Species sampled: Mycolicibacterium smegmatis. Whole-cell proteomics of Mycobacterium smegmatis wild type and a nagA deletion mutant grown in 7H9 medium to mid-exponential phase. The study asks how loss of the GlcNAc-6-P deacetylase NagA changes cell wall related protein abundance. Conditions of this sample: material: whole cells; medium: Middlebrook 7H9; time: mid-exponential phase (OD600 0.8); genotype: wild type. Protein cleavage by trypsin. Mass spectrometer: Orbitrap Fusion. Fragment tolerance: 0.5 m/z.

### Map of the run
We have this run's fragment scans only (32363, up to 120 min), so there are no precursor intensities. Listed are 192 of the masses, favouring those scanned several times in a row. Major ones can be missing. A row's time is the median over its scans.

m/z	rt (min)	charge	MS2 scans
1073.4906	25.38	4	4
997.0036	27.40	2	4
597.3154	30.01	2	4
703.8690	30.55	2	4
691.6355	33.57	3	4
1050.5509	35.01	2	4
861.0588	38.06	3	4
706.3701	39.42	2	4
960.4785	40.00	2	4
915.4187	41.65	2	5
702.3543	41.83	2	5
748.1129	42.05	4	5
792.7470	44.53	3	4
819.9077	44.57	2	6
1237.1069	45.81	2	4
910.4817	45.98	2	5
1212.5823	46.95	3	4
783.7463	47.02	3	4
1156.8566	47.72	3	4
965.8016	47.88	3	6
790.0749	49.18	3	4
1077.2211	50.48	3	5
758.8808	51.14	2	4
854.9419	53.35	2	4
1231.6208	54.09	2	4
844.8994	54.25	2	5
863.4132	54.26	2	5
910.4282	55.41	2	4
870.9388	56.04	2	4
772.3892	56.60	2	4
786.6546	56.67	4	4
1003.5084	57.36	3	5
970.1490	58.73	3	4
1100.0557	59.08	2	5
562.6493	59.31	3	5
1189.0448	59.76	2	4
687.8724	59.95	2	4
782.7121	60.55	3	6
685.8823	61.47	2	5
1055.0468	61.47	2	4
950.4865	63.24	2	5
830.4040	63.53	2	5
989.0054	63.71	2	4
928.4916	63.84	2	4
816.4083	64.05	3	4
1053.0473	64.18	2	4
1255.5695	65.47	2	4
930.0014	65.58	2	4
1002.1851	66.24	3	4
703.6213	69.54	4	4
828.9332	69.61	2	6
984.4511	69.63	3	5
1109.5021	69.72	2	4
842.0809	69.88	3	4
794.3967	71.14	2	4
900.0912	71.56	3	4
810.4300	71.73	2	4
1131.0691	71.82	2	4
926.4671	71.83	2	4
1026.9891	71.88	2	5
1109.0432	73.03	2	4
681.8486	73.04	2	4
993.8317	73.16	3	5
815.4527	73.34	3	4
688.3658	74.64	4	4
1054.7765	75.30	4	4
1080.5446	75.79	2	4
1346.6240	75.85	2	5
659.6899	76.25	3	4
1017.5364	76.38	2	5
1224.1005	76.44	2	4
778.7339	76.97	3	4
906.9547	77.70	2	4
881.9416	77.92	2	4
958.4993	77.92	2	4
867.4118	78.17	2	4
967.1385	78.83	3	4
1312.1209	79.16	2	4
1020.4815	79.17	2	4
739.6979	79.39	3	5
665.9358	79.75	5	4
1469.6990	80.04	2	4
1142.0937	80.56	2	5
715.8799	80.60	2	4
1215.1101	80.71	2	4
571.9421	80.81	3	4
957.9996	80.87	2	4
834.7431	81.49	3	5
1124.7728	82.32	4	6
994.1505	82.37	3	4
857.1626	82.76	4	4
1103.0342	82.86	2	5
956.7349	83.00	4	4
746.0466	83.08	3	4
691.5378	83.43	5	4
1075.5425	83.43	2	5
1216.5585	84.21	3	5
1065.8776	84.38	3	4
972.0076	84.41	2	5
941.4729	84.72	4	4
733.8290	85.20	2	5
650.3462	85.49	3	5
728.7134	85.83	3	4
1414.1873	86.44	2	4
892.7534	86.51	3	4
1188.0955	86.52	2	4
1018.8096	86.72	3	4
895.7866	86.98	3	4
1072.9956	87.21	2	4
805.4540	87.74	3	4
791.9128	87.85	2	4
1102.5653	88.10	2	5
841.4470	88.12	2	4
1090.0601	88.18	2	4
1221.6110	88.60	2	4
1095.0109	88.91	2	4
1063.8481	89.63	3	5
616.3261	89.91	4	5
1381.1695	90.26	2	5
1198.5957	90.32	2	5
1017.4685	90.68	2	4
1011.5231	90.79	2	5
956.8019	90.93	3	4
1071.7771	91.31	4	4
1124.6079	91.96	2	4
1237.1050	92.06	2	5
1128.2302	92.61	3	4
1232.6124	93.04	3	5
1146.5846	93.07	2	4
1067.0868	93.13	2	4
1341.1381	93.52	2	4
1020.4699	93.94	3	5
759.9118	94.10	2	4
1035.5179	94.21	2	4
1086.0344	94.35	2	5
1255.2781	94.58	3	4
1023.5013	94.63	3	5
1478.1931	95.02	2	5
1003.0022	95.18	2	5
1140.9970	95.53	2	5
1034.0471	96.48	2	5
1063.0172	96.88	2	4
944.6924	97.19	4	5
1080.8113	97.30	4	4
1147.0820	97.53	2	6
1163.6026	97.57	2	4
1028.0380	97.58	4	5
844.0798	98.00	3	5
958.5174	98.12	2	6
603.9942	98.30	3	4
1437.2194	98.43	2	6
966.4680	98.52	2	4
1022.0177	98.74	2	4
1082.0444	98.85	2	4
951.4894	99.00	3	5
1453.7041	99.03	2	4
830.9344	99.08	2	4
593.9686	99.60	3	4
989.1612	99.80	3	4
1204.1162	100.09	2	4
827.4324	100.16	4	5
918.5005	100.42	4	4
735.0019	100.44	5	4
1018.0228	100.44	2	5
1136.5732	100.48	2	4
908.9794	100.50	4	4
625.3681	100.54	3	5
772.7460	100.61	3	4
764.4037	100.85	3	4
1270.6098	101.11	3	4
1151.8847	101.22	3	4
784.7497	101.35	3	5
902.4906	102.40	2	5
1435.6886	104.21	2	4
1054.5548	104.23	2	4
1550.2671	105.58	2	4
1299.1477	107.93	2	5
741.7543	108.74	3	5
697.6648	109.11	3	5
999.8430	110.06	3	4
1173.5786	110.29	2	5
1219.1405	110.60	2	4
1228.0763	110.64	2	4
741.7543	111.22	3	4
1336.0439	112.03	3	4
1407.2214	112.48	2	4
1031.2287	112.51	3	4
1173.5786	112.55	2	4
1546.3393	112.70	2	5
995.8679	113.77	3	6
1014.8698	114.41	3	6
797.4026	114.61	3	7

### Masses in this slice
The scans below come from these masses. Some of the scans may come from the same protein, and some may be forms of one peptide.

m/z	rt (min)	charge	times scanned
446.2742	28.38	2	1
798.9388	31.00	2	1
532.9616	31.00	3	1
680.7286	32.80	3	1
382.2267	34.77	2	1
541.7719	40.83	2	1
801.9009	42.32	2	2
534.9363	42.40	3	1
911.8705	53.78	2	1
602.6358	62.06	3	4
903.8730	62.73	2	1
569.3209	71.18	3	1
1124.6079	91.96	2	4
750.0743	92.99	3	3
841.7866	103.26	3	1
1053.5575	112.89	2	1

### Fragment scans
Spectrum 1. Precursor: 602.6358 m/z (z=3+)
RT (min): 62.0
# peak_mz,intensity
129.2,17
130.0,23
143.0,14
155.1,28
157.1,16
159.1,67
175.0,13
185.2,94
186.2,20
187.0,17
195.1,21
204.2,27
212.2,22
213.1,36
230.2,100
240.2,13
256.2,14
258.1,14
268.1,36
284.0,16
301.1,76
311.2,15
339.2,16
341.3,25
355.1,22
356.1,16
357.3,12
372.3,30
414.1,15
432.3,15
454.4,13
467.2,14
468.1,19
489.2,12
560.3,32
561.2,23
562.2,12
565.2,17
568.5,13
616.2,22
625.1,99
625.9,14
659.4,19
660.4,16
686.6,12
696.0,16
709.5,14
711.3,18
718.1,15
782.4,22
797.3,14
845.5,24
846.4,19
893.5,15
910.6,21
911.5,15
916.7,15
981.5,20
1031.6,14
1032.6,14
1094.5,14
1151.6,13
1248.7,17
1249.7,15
Explained peaks: 204.2 y(2)+, 341.3 y(3)+, 454.4 y(4)+, 711.3 y(6)+, 782.4 y(7)+, 910.6 y(8)+, 981.5 y(9)+, 1094.5 y(10)+, 1151.6 y(11)+, 1248.7 y(12)+, 625.1 y(12)++, 718.1 y(13)++, 230.2 b(2)+, 301.1 b(3)+, 372.3 b(4)+, 129.2 y(1)-H2O+, 893.5 y(8)-NH3+, 212.2 b(2)-H2O+, 213.1 b(2)-NH3+, 159.1 Imm-W, 911.5 y(8)+ isotope, 1249.7 y(12)+ isotope
Proposed peptide: DNAAWPGLAQAEQLHGK, almost certain, 99%

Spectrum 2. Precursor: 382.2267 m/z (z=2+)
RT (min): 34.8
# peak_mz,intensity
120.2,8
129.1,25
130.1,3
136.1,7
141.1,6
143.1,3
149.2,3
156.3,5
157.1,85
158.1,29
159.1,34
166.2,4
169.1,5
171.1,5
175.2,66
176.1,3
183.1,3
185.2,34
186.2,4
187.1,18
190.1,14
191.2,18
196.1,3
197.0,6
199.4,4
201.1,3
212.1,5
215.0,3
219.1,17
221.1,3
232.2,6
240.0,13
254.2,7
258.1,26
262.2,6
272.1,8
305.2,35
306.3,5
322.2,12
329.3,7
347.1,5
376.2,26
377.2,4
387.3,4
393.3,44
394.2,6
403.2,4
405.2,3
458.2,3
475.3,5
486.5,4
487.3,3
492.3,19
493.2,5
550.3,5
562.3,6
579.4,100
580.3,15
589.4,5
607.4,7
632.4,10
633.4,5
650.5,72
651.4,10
Explained peaks: 175.2 y(1)+, 322.2 y(2)+, 393.3 y(3)+, 492.3 y(4)+, 579.4 y(5)+, 650.5 y(6)+, 185.2 b(2)+, 272.1 b(3)+, 589.4 b(6)+, 305.2 y(2)-NH3+, 376.2 y(3)-NH3+, 475.3 y(4)-NH3+, 562.3 y(5)-NH3+, 632.4 y(6)-H2O+, 254.2 b(3)-H2O+, 157.1 a(2)+ or y(1)-H2O+, 120.2 Imm-F, 377.2 y(3)-NH3+ isotope, 394.2 y(3)+ isotope, 493.2 y(4)+ isotope, 580.3 y(5)+ isotope, 651.4 y(6)+ isotope
Proposed peptide: LASVAFR, almost certain, 99%

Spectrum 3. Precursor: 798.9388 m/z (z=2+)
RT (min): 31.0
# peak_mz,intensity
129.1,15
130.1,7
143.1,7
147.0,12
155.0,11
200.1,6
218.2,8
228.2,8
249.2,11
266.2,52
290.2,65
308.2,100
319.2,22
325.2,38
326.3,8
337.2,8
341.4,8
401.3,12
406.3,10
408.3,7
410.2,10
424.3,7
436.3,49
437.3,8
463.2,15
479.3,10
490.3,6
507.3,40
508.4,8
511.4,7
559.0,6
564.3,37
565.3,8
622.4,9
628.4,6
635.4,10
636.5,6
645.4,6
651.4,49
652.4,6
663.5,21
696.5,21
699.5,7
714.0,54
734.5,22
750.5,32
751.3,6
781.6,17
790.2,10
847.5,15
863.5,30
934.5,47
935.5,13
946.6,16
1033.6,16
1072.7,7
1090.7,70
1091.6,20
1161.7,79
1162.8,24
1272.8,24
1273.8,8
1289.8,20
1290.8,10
Explained peaks: 147.0 y(1)+, 218.2 y(2)+, 319.2 y(3)+, 406.3 y(4)+, 463.2 y(5)+, 651.4 y(7)+, 750.5 y(8)+, 863.5 y(9)+, 934.5 y(10)+, 1090.7 y(12)+, 1161.7 y(13)+, 1289.8 y(14)+, 714.0 y(15)++, 308.2 b(3)+, 436.3 b(4)+, 507.3 b(5)+, 663.5 b(7)+, 734.5 b(8)+, 847.5 b(9)+, 946.6 b(10)+, 129.1 y(1)-H2O+, 200.1 y(2)-H2O+, 1072.7 y(12)-H2O+, 1272.8 y(14)-NH3+, 290.2 b(3)-H2O+, 490.3 b(5)-NH3+, 143.1 a(2)+, 408.3 a(4)+, 479.3 a(5)+, 635.4 a(7)+, 564.3 y(6)+ or b(6)+, 1033.6 y(11)+ or b(11)+, 790.2 parent-H2O++, 437.3 b(4)+ isotope, 508.4 b(5)+ isotope, 652.4 y(7)+ isotope, 751.3 y(8)+ isotope, 935.5 y(10)+ isotope, 1091.6 y(12)+ isotope, 1162.8 y(13)+ isotope, 1273.8 y(14)-NH3+ isotope, 1290.8 y(14)+ isotope
Proposed peptide: GLHQAGVAIVSTGSTAK, almost certain, 99%

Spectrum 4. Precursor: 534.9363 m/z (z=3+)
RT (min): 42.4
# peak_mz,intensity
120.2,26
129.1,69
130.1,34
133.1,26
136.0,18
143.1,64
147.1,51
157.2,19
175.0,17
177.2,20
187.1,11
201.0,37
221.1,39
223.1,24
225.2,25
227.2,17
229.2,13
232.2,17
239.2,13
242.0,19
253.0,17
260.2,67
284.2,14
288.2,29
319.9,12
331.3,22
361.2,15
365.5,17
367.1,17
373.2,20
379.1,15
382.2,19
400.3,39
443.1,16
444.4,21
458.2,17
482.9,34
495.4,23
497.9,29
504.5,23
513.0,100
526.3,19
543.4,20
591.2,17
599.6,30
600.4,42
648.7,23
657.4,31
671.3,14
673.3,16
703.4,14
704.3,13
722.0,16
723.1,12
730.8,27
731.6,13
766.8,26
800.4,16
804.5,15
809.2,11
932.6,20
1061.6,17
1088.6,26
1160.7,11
Explained peaks: 147.1 y(1)+, 260.2 y(2)+, 373.2 y(3)+, 187.1 y(3)++, 444.4 y(4)+, 543.4 y(5)+, 703.4 y(6)+, 804.5 y(7)+, 932.6 y(8)+, 1061.6 y(9)+, 657.4 y(11)++, 730.8 y(12)++, 766.8 y(13)++, 143.1 b(2)+, 671.3 b(6)+, 400.3 b(7)++, 129.1 y(1)-H2O+, 120.2 Imm-F
Proposed peptide: AAFDHEQTC[+57.0215]VAIIK, almost certain, 99%

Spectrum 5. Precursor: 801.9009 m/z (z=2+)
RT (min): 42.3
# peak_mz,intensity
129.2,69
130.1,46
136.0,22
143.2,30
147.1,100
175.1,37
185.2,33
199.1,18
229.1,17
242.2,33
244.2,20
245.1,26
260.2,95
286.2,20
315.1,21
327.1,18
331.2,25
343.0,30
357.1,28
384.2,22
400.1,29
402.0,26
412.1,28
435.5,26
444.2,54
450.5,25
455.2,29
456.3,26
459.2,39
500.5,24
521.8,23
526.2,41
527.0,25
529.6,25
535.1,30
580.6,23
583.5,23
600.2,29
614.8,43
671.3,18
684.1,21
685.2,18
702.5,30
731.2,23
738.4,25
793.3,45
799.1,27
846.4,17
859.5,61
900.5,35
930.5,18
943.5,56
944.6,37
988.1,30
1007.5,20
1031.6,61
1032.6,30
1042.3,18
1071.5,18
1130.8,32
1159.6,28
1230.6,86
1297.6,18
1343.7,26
Same neutral mass as scan 4, at another charge and at about the same time. Shared peaks include that scan's b(2)+, b(6)+, y(1)+, y(2)+, y(4)+ and y(12)++.
Explained peaks: 147.1 y(1)+, 260.2 y(2)+, 444.2 y(4)+, 731.2 y(12)++, 143.2 b(2)+, 671.3 b(6)+, 900.5 b(8)+, 1159.6 b(10)+, 1230.6 b(11)+, 1343.7 b(12)+, 129.2 y(1)-H2O+, 242.2 y(2)-H2O+, 1042.3 b(9)-H2O+, 793.3 parent-H2O++
Proposed peptide: AAFDHEQTC[+57.0215]VAIIK, almost certain, 99%

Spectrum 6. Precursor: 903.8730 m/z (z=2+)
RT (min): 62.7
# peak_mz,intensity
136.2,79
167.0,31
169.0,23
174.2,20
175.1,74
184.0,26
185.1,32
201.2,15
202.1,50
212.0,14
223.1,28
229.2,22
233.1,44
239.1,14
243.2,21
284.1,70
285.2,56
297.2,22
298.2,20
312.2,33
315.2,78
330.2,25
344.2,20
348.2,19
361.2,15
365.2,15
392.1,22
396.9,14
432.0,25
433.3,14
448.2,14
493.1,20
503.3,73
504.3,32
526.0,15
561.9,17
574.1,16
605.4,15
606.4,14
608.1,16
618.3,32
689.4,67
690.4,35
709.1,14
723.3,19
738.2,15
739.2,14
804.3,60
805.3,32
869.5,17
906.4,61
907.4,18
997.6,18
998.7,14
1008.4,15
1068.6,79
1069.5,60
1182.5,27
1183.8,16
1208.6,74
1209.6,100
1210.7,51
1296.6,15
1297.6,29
Explained peaks: 175.1 y(1)+, 361.2 y(2)+, 503.3 y(4)+, 618.3 y(5)+, 689.4 y(6)+, 804.3 y(7)+, 1068.6 y(9)+, 1182.5 y(10)+, 1296.6 y(11)+, 348.2 b(3)+, 344.2 y(2)-NH3+, 243.2 b(2)-H2O+, 330.2 b(3)-H2O+, 493.1 b(4)-H2O+, 608.1 b(5)-NH3+, 233.1 a(2)+, 136.2 Imm-Y, 504.3 y(4)+ isotope, 690.4 y(6)+ isotope, 805.3 y(7)+ isotope, 1069.5 y(9)+ isotope
Proposed peptide: EMSYNNYTDADAAWR, almost certain, 99%

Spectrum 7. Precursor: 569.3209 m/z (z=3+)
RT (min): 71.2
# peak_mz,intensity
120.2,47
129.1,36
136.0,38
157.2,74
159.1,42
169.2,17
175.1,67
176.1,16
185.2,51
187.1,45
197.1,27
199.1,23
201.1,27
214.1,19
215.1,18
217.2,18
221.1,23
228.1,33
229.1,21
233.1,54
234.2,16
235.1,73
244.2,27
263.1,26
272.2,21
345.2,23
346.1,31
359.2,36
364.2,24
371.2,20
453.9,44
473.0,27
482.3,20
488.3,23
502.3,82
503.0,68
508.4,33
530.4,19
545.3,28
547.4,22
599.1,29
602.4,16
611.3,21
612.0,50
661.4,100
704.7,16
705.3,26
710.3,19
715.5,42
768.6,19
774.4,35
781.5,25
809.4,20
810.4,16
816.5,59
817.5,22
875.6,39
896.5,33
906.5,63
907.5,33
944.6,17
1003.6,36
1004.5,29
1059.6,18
Explained peaks: 175.1 y(1)+, 359.2 y(3)+, 545.3 y(5)+, 715.5 y(7)+, 816.5 y(8)+, 944.6 y(9)+, 473.0 y(9)++, 1059.6 y(10)+, 530.4 y(10)++, 612.0 y(11)++, 661.4 y(12)++, 705.3 y(13)++, 508.4 y(14)+++, 185.2 b(2)+, 228.1 y(2)-H2O+, 157.2 a(2)+ or y(1)-H2O+, 136.0 Imm-Y, 817.5 y(8)+ isotope
Proposed peptide: ALISVYDKTGLADLAR, almost certain, 99%

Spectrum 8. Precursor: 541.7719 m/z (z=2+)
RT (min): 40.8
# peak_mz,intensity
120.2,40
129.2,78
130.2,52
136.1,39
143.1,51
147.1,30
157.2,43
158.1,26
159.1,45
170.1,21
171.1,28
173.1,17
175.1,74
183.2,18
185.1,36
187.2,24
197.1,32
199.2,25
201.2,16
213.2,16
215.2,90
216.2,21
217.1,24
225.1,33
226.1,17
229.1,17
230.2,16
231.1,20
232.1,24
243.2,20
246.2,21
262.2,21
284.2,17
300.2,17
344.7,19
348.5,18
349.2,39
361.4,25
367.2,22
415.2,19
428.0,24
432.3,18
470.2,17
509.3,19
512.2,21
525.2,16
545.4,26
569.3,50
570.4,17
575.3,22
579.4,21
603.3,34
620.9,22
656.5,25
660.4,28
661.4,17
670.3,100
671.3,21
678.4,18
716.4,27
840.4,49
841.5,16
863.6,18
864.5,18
Explained peaks: 147.1 y(1)+, 262.2 y(2)+, 349.2 y(3)+, 512.2 y(4)+, 569.3 y(5)+, 670.3 y(6)+, 840.4 y(8)+, 243.2 b(2)+, 300.2 b(3)+, 129.2 y(1)-H2O+, 225.1 b(2)-H2O+, 716.4 b(7)-H2O+, 215.2 a(2)+, 136.1 Imm-Y, 570.4 y(5)+ isotope, 671.3 y(6)+ isotope, 841.5 y(8)+ isotope
Proposed peptide: ELGITGYSDK, almost certain, 99%

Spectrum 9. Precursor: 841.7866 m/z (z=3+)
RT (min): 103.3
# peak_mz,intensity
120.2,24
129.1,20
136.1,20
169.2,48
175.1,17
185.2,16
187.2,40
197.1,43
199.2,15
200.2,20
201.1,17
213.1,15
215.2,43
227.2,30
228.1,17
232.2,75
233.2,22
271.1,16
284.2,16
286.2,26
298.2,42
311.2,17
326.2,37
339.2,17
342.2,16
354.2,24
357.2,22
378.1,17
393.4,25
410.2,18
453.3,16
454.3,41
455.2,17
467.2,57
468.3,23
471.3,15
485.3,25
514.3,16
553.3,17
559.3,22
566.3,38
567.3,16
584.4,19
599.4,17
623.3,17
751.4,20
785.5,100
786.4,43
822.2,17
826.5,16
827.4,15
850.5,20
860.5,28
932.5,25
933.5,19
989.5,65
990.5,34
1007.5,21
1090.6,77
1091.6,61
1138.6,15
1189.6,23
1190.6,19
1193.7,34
Explained peaks: 175.1 y(1)+, 232.2 y(2)+, 559.3 y(5)+, 785.5 y(7)+, 393.4 y(7)++, 932.5 y(8)+, 989.5 y(9)+, 1090.6 y(10)+, 1189.6 y(11)+, 822.2 y(15)++, 215.2 b(2)+, 286.2 b(3)+, 357.2 b(4)+, 485.3 b(6)+, 584.4 b(7)+, 197.1 b(2)-H2O+, 339.2 b(4)-H2O+, 410.2 b(5)-H2O+, 566.3 b(7)-H2O+, 187.2 a(2)+, 120.2 Imm-F, 567.3 b(7)-H2O+ isotope, 786.4 y(7)+ isotope, 933.5 y(8)+ isotope, 990.5 y(9)+ isotope, 1091.6 y(10)+ isotope, 1190.6 y(11)+ isotope
Proposed peptide: TIAAAGVPVTPVEQVTGFPEVLDGR, almost certain, 99%

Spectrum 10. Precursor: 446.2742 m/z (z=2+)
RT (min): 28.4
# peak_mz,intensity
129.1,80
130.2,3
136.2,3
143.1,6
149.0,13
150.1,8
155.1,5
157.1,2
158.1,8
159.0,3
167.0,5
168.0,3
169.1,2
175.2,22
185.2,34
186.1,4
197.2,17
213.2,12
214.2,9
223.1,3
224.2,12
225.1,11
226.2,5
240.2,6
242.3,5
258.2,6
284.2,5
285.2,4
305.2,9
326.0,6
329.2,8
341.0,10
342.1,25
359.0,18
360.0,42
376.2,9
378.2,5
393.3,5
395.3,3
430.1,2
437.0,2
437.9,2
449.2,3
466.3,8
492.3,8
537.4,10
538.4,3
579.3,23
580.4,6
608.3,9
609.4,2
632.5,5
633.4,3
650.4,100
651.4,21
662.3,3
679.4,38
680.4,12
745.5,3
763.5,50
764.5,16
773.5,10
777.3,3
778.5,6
Against scan 2, this peptide measures about 128.10 Da heavier. Recurring here: scan 2's y(1)+, y(3)+, y(4)+, y(5)+ and y(6)+.
Explained peaks: 175.2 y(1)+, 393.3 y(3)+, 492.3 y(4)+, 579.3 y(5)+, 650.4 y(6)+, 763.5 y(7)+, 242.3 b(2)+, 158.1 y(1)-NH3+, 305.2 y(2)-NH3+, 376.2 y(3)-NH3+, 632.5 y(6)-H2O+, 745.5 y(7)-H2O+, 224.2 b(2)-H2O+, 580.4 y(5)+ isotope, 651.4 y(6)+ isotope, 764.5 y(7)+ isotope
Proposed peptide: KLASVAFR, almost certain, 99%

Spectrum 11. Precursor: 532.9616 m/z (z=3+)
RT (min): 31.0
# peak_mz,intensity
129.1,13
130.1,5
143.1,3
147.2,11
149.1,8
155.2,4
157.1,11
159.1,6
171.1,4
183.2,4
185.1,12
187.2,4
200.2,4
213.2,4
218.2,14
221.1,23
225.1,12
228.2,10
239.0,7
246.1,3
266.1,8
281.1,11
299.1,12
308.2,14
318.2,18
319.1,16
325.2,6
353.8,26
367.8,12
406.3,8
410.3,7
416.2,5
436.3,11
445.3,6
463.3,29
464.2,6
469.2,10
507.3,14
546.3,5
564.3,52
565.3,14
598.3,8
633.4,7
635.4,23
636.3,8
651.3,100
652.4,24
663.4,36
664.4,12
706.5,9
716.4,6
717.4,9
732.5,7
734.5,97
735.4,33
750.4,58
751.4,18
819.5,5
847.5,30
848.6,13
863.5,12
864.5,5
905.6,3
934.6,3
Same neutral mass as scan 3, at another charge and at about the same time. Recurring here: that scan's y(1)+, y(2)+, y(4)+, y(5)+, y(7)+, y(8)+, y(9)+ and y(10)+.
Explained peaks: 147.2 y(1)+, 218.2 y(2)+, 406.3 y(4)+, 463.3 y(5)+, 651.3 y(7)+, 750.4 y(8)+, 863.5 y(9)+, 934.6 y(10)+, 171.1 b(2)+, 308.2 b(3)+, 436.3 b(4)+, 507.3 b(5)+, 663.4 b(7)+, 734.5 b(8)+, 367.8 b(8)++, 847.5 b(9)+, 129.1 y(1)-H2O+, 200.2 y(2)-H2O+, 445.3 y(5)-H2O+, 633.4 y(7)-H2O+, 732.5 y(8)-H2O+, 716.4 b(8)-H2O+, 143.1 a(2)+, 635.4 a(7)+, 564.3 y(6)+ or b(6)+, 464.2 y(5)+ isotope, 652.4 y(7)+ isotope, 664.4 b(7)+ isotope, 735.4 b(8)+ isotope, 751.4 y(8)+ isotope, 848.6 b(9)+ isotope, 864.5 y(9)+ isotope
Proposed peptide: GLHQAGVAIVSTGSTAK, almost certain, 99%

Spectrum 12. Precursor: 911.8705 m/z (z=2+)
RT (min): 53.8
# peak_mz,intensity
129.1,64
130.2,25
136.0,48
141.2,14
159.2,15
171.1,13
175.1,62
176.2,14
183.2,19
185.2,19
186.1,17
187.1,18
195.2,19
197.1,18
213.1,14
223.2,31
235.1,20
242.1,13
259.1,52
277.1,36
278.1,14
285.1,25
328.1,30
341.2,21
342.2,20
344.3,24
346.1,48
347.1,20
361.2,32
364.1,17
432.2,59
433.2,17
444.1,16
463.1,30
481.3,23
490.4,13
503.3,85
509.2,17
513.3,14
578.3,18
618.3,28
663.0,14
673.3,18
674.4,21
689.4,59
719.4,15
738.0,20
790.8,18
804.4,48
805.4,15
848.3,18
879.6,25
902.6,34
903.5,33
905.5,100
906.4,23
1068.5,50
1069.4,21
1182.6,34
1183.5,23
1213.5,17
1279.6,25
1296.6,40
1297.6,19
Against scan 6, this peptide measures about 15.99 Da heavier. The peaks in common include scan 6's y(2)+, y(4)+, y(5)+, y(6)+, y(7)+, y(9)+, y(10)+ and y(11)+. Moved by the same mass: that scan's b(3)+ to 364.1.
Explained peaks: 175.1 y(1)+, 361.2 y(2)+, 432.2 y(3)+, 503.3 y(4)+, 618.3 y(5)+, 689.4 y(6)+, 804.4 y(7)+, 905.5 y(8)+, 1068.5 y(9)+, 1182.6 y(10)+, 1296.6 y(11)+, 277.1 b(2)+, 364.1 b(3)+, 344.3 y(2)-NH3+, 259.1 b(2)-H2O+, 346.1 b(3)-H2O+, 509.2 b(4)-H2O+, 902.6 parent-H2O++, 136.0 Imm-Y, 159.2 Imm-W, 433.2 y(3)+ isotope, 805.4 y(7)+ isotope, 906.4 y(8)+ isotope, 1069.4 y(9)+ isotope, 1183.5 y(10)+ isotope, 1297.6 y(11)+ isotope
Proposed peptide: EM[+15.9949]SYNNYTDADAAWR, almost certain, 99%

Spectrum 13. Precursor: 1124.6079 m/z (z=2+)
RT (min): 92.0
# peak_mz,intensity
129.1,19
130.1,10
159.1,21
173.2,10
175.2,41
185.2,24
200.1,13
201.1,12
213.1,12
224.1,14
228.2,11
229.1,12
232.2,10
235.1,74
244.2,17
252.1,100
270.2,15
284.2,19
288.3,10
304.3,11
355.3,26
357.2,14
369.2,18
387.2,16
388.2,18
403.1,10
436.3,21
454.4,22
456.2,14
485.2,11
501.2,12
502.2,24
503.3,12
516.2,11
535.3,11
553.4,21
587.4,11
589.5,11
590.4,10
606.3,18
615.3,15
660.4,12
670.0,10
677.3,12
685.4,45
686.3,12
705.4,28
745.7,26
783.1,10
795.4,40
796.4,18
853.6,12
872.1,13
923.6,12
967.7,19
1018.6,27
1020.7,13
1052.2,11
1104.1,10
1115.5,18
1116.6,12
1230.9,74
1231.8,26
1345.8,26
Explained peaks: 175.2 y(1)+, 685.4 y(7)+, 1020.7 y(10)+, 1230.9 y(12)+, 1345.8 y(13)+, 252.1 b(2)+, 436.3 b(4)+, 535.3 b(5)+, 606.3 b(6)+, 705.4 b(7)+, 1018.6 b(10)+, 235.1 b(2)-NH3+, 224.1 a(2)+, 686.3 y(7)+ isotope, 1231.8 y(12)+ isotope
Proposed peptide: NHPSVAVVVDPLGYDGVLAAVR, almost certain, 99%

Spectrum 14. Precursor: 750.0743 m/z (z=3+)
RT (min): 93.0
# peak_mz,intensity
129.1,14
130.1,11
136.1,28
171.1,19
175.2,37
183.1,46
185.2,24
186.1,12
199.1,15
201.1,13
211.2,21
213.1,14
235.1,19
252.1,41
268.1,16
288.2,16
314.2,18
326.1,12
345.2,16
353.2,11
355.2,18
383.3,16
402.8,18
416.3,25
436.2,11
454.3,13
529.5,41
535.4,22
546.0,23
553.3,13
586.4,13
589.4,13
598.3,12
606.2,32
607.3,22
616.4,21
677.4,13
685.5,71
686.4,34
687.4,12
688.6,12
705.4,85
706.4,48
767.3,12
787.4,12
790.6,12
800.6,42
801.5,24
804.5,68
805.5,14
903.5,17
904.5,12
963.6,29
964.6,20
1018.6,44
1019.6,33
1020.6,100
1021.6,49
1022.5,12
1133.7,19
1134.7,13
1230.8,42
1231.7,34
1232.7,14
The same neutral mass as scan 13, in a different charge state. Shared peaks include scan 13's b(4)+, b(5)+, b(7)+, b(10)+, y(1)+, y(7)+, y(10)+ and y(12)+.
Explained peaks: 175.2 y(1)+, 345.2 y(3)+, 416.3 y(4)+, 529.5 y(5)+, 685.5 y(7)+, 800.6 y(8)+, 963.6 y(9)+, 1020.6 y(10)+, 1133.7 y(11)+, 1230.8 y(12)+, 252.1 b(2)+, 436.2 b(4)+, 535.4 b(5)+, 268.1 b(5)++, 705.4 b(7)+, 353.2 b(7)++, 804.5 b(8)+, 402.8 b(8)++, 903.5 b(9)+, 1018.6 b(10)+, 589.4 b(6)-NH3+, 606.2 b(6)+ or b(12)-H2O++, 136.1 Imm-Y, 686.4 y(7)+ isotope, 706.4 b(7)+ isotope, 801.5 y(8)+ isotope, 805.5 b(8)+ isotope, 904.5 b(9)+ isotope, 964.6 y(9)+ isotope, 1019.6 b(10)+ isotope, 1021.6 y(10)+ isotope, 1134.7 y(11)+ isotope, 1231.7 y(12)+ isotope
Proposed peptide: NHPSVAVVVDPLGYDGVLAAVR, almost certain, 99%

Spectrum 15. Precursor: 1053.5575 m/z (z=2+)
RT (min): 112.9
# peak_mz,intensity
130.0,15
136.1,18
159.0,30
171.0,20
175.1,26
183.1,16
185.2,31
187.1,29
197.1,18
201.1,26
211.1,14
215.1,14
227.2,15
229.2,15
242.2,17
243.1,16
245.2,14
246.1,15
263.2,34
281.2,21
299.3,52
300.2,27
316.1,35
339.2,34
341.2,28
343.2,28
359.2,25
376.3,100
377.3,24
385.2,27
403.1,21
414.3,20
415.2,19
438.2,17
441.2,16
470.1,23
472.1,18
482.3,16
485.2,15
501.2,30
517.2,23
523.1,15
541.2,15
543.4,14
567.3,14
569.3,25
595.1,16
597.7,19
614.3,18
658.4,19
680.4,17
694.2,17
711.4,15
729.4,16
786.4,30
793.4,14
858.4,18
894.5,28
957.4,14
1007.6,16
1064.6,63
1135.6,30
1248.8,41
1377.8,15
Explained peaks: 175.1 y(1)+, 246.1 y(2)+, 517.2 y(5)+, 680.4 y(6)+, 793.4 y(7)+, 894.5 y(8)+, 1007.6 y(9)+, 1064.6 y(10)+, 1135.6 y(11)+, 1248.8 y(12)+, 1377.8 y(13)+, 187.1 b(2)+, 316.1 b(3)+, 415.2 b(4)+, 658.4 b(7)+, 729.4 b(8)+, 858.4 b(9)+, 229.2 y(2)-NH3+, 569.3 b(6)-H2O+, 711.4 b(8)-H2O+, 159.0 a(2)+, 136.1 Imm-Y
Proposed peptide: DAEVTAAAELAGITLYLTGAR, almost certain, 99%

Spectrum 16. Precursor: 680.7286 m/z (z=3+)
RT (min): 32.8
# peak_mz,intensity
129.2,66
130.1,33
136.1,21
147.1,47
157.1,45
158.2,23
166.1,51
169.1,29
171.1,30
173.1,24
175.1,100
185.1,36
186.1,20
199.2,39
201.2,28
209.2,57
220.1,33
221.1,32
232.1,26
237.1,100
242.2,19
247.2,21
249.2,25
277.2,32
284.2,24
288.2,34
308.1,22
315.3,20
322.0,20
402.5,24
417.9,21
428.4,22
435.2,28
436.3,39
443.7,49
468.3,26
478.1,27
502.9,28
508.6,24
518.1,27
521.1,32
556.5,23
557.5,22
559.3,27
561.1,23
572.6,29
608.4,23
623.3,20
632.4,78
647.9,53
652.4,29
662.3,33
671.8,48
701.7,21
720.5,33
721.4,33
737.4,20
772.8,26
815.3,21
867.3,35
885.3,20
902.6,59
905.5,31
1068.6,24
Explained peaks: 147.1 y(1)+, 166.1 y(3)++, 652.4 y(6)+, 632.4 y(11)++, 867.3 y(16)++, 902.6 y(17)++, 647.9 y(18)+++, 237.1 b(2)+, 308.1 b(3)+, 478.1 b(5)+, 662.3 b(7)+, 518.1 b(10)++, 129.2 y(1)-H2O+, 242.2 y(2)-H2O+, 209.2 a(2)+
Proposed peptide: VHAGLLADTRKPEHLAALK, almost certain, 99%

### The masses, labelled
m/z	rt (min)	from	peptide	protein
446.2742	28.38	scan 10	KLASVAFR	purH
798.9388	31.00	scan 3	GLHQAGVAIVSTGSTAK	purH
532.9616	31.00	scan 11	GLHQAGVAIVSTGSTAK	purH
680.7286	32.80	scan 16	VHAGLLADTRKPEHLAALK	purH
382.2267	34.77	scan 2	LASVAFR	purH
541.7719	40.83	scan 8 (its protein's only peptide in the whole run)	ELGITGYSDK	Rho termination factor-like N-terminal domain-containing protein (I7FYT4) (rests on one peptide)
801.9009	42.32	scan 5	AAFDHEQTC[+57.0215]VAIIK	purH
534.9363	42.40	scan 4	AAFDHEQTC[+57.0215]VAIIK	purH
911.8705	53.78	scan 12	EM[+15.9949]SYNNYTDADAAWR	purH
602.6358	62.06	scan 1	DNAAWPGLAQAEQLHGK	purH
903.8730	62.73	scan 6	EMSYNNYTDADAAWR	purH
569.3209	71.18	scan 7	ALISVYDKTGLADLAR	purH
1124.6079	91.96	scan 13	NHPSVAVVVDPLGYDGVLAAVR	purH
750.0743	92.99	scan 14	NHPSVAVVVDPLGYDGVLAAVR	purH
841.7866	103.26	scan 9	TIAAAGVPVTPVEQVTGFPEVLDGR	purH
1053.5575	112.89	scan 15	DAEVTAAAELAGITLYLTGAR	purH

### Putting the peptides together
- Scans 1, 2, 3, 4, 5, 6, 7, 9, 10, 11, 12, 13, 14, 15 and 16: 11 peptides of Bifunctional purine biosynthesis protein PurH (purH, I7GFE4). These scans cover residues 10-67, 75-93, 141-162, 173-180, 242-287 and 503-523 of its 527 residues.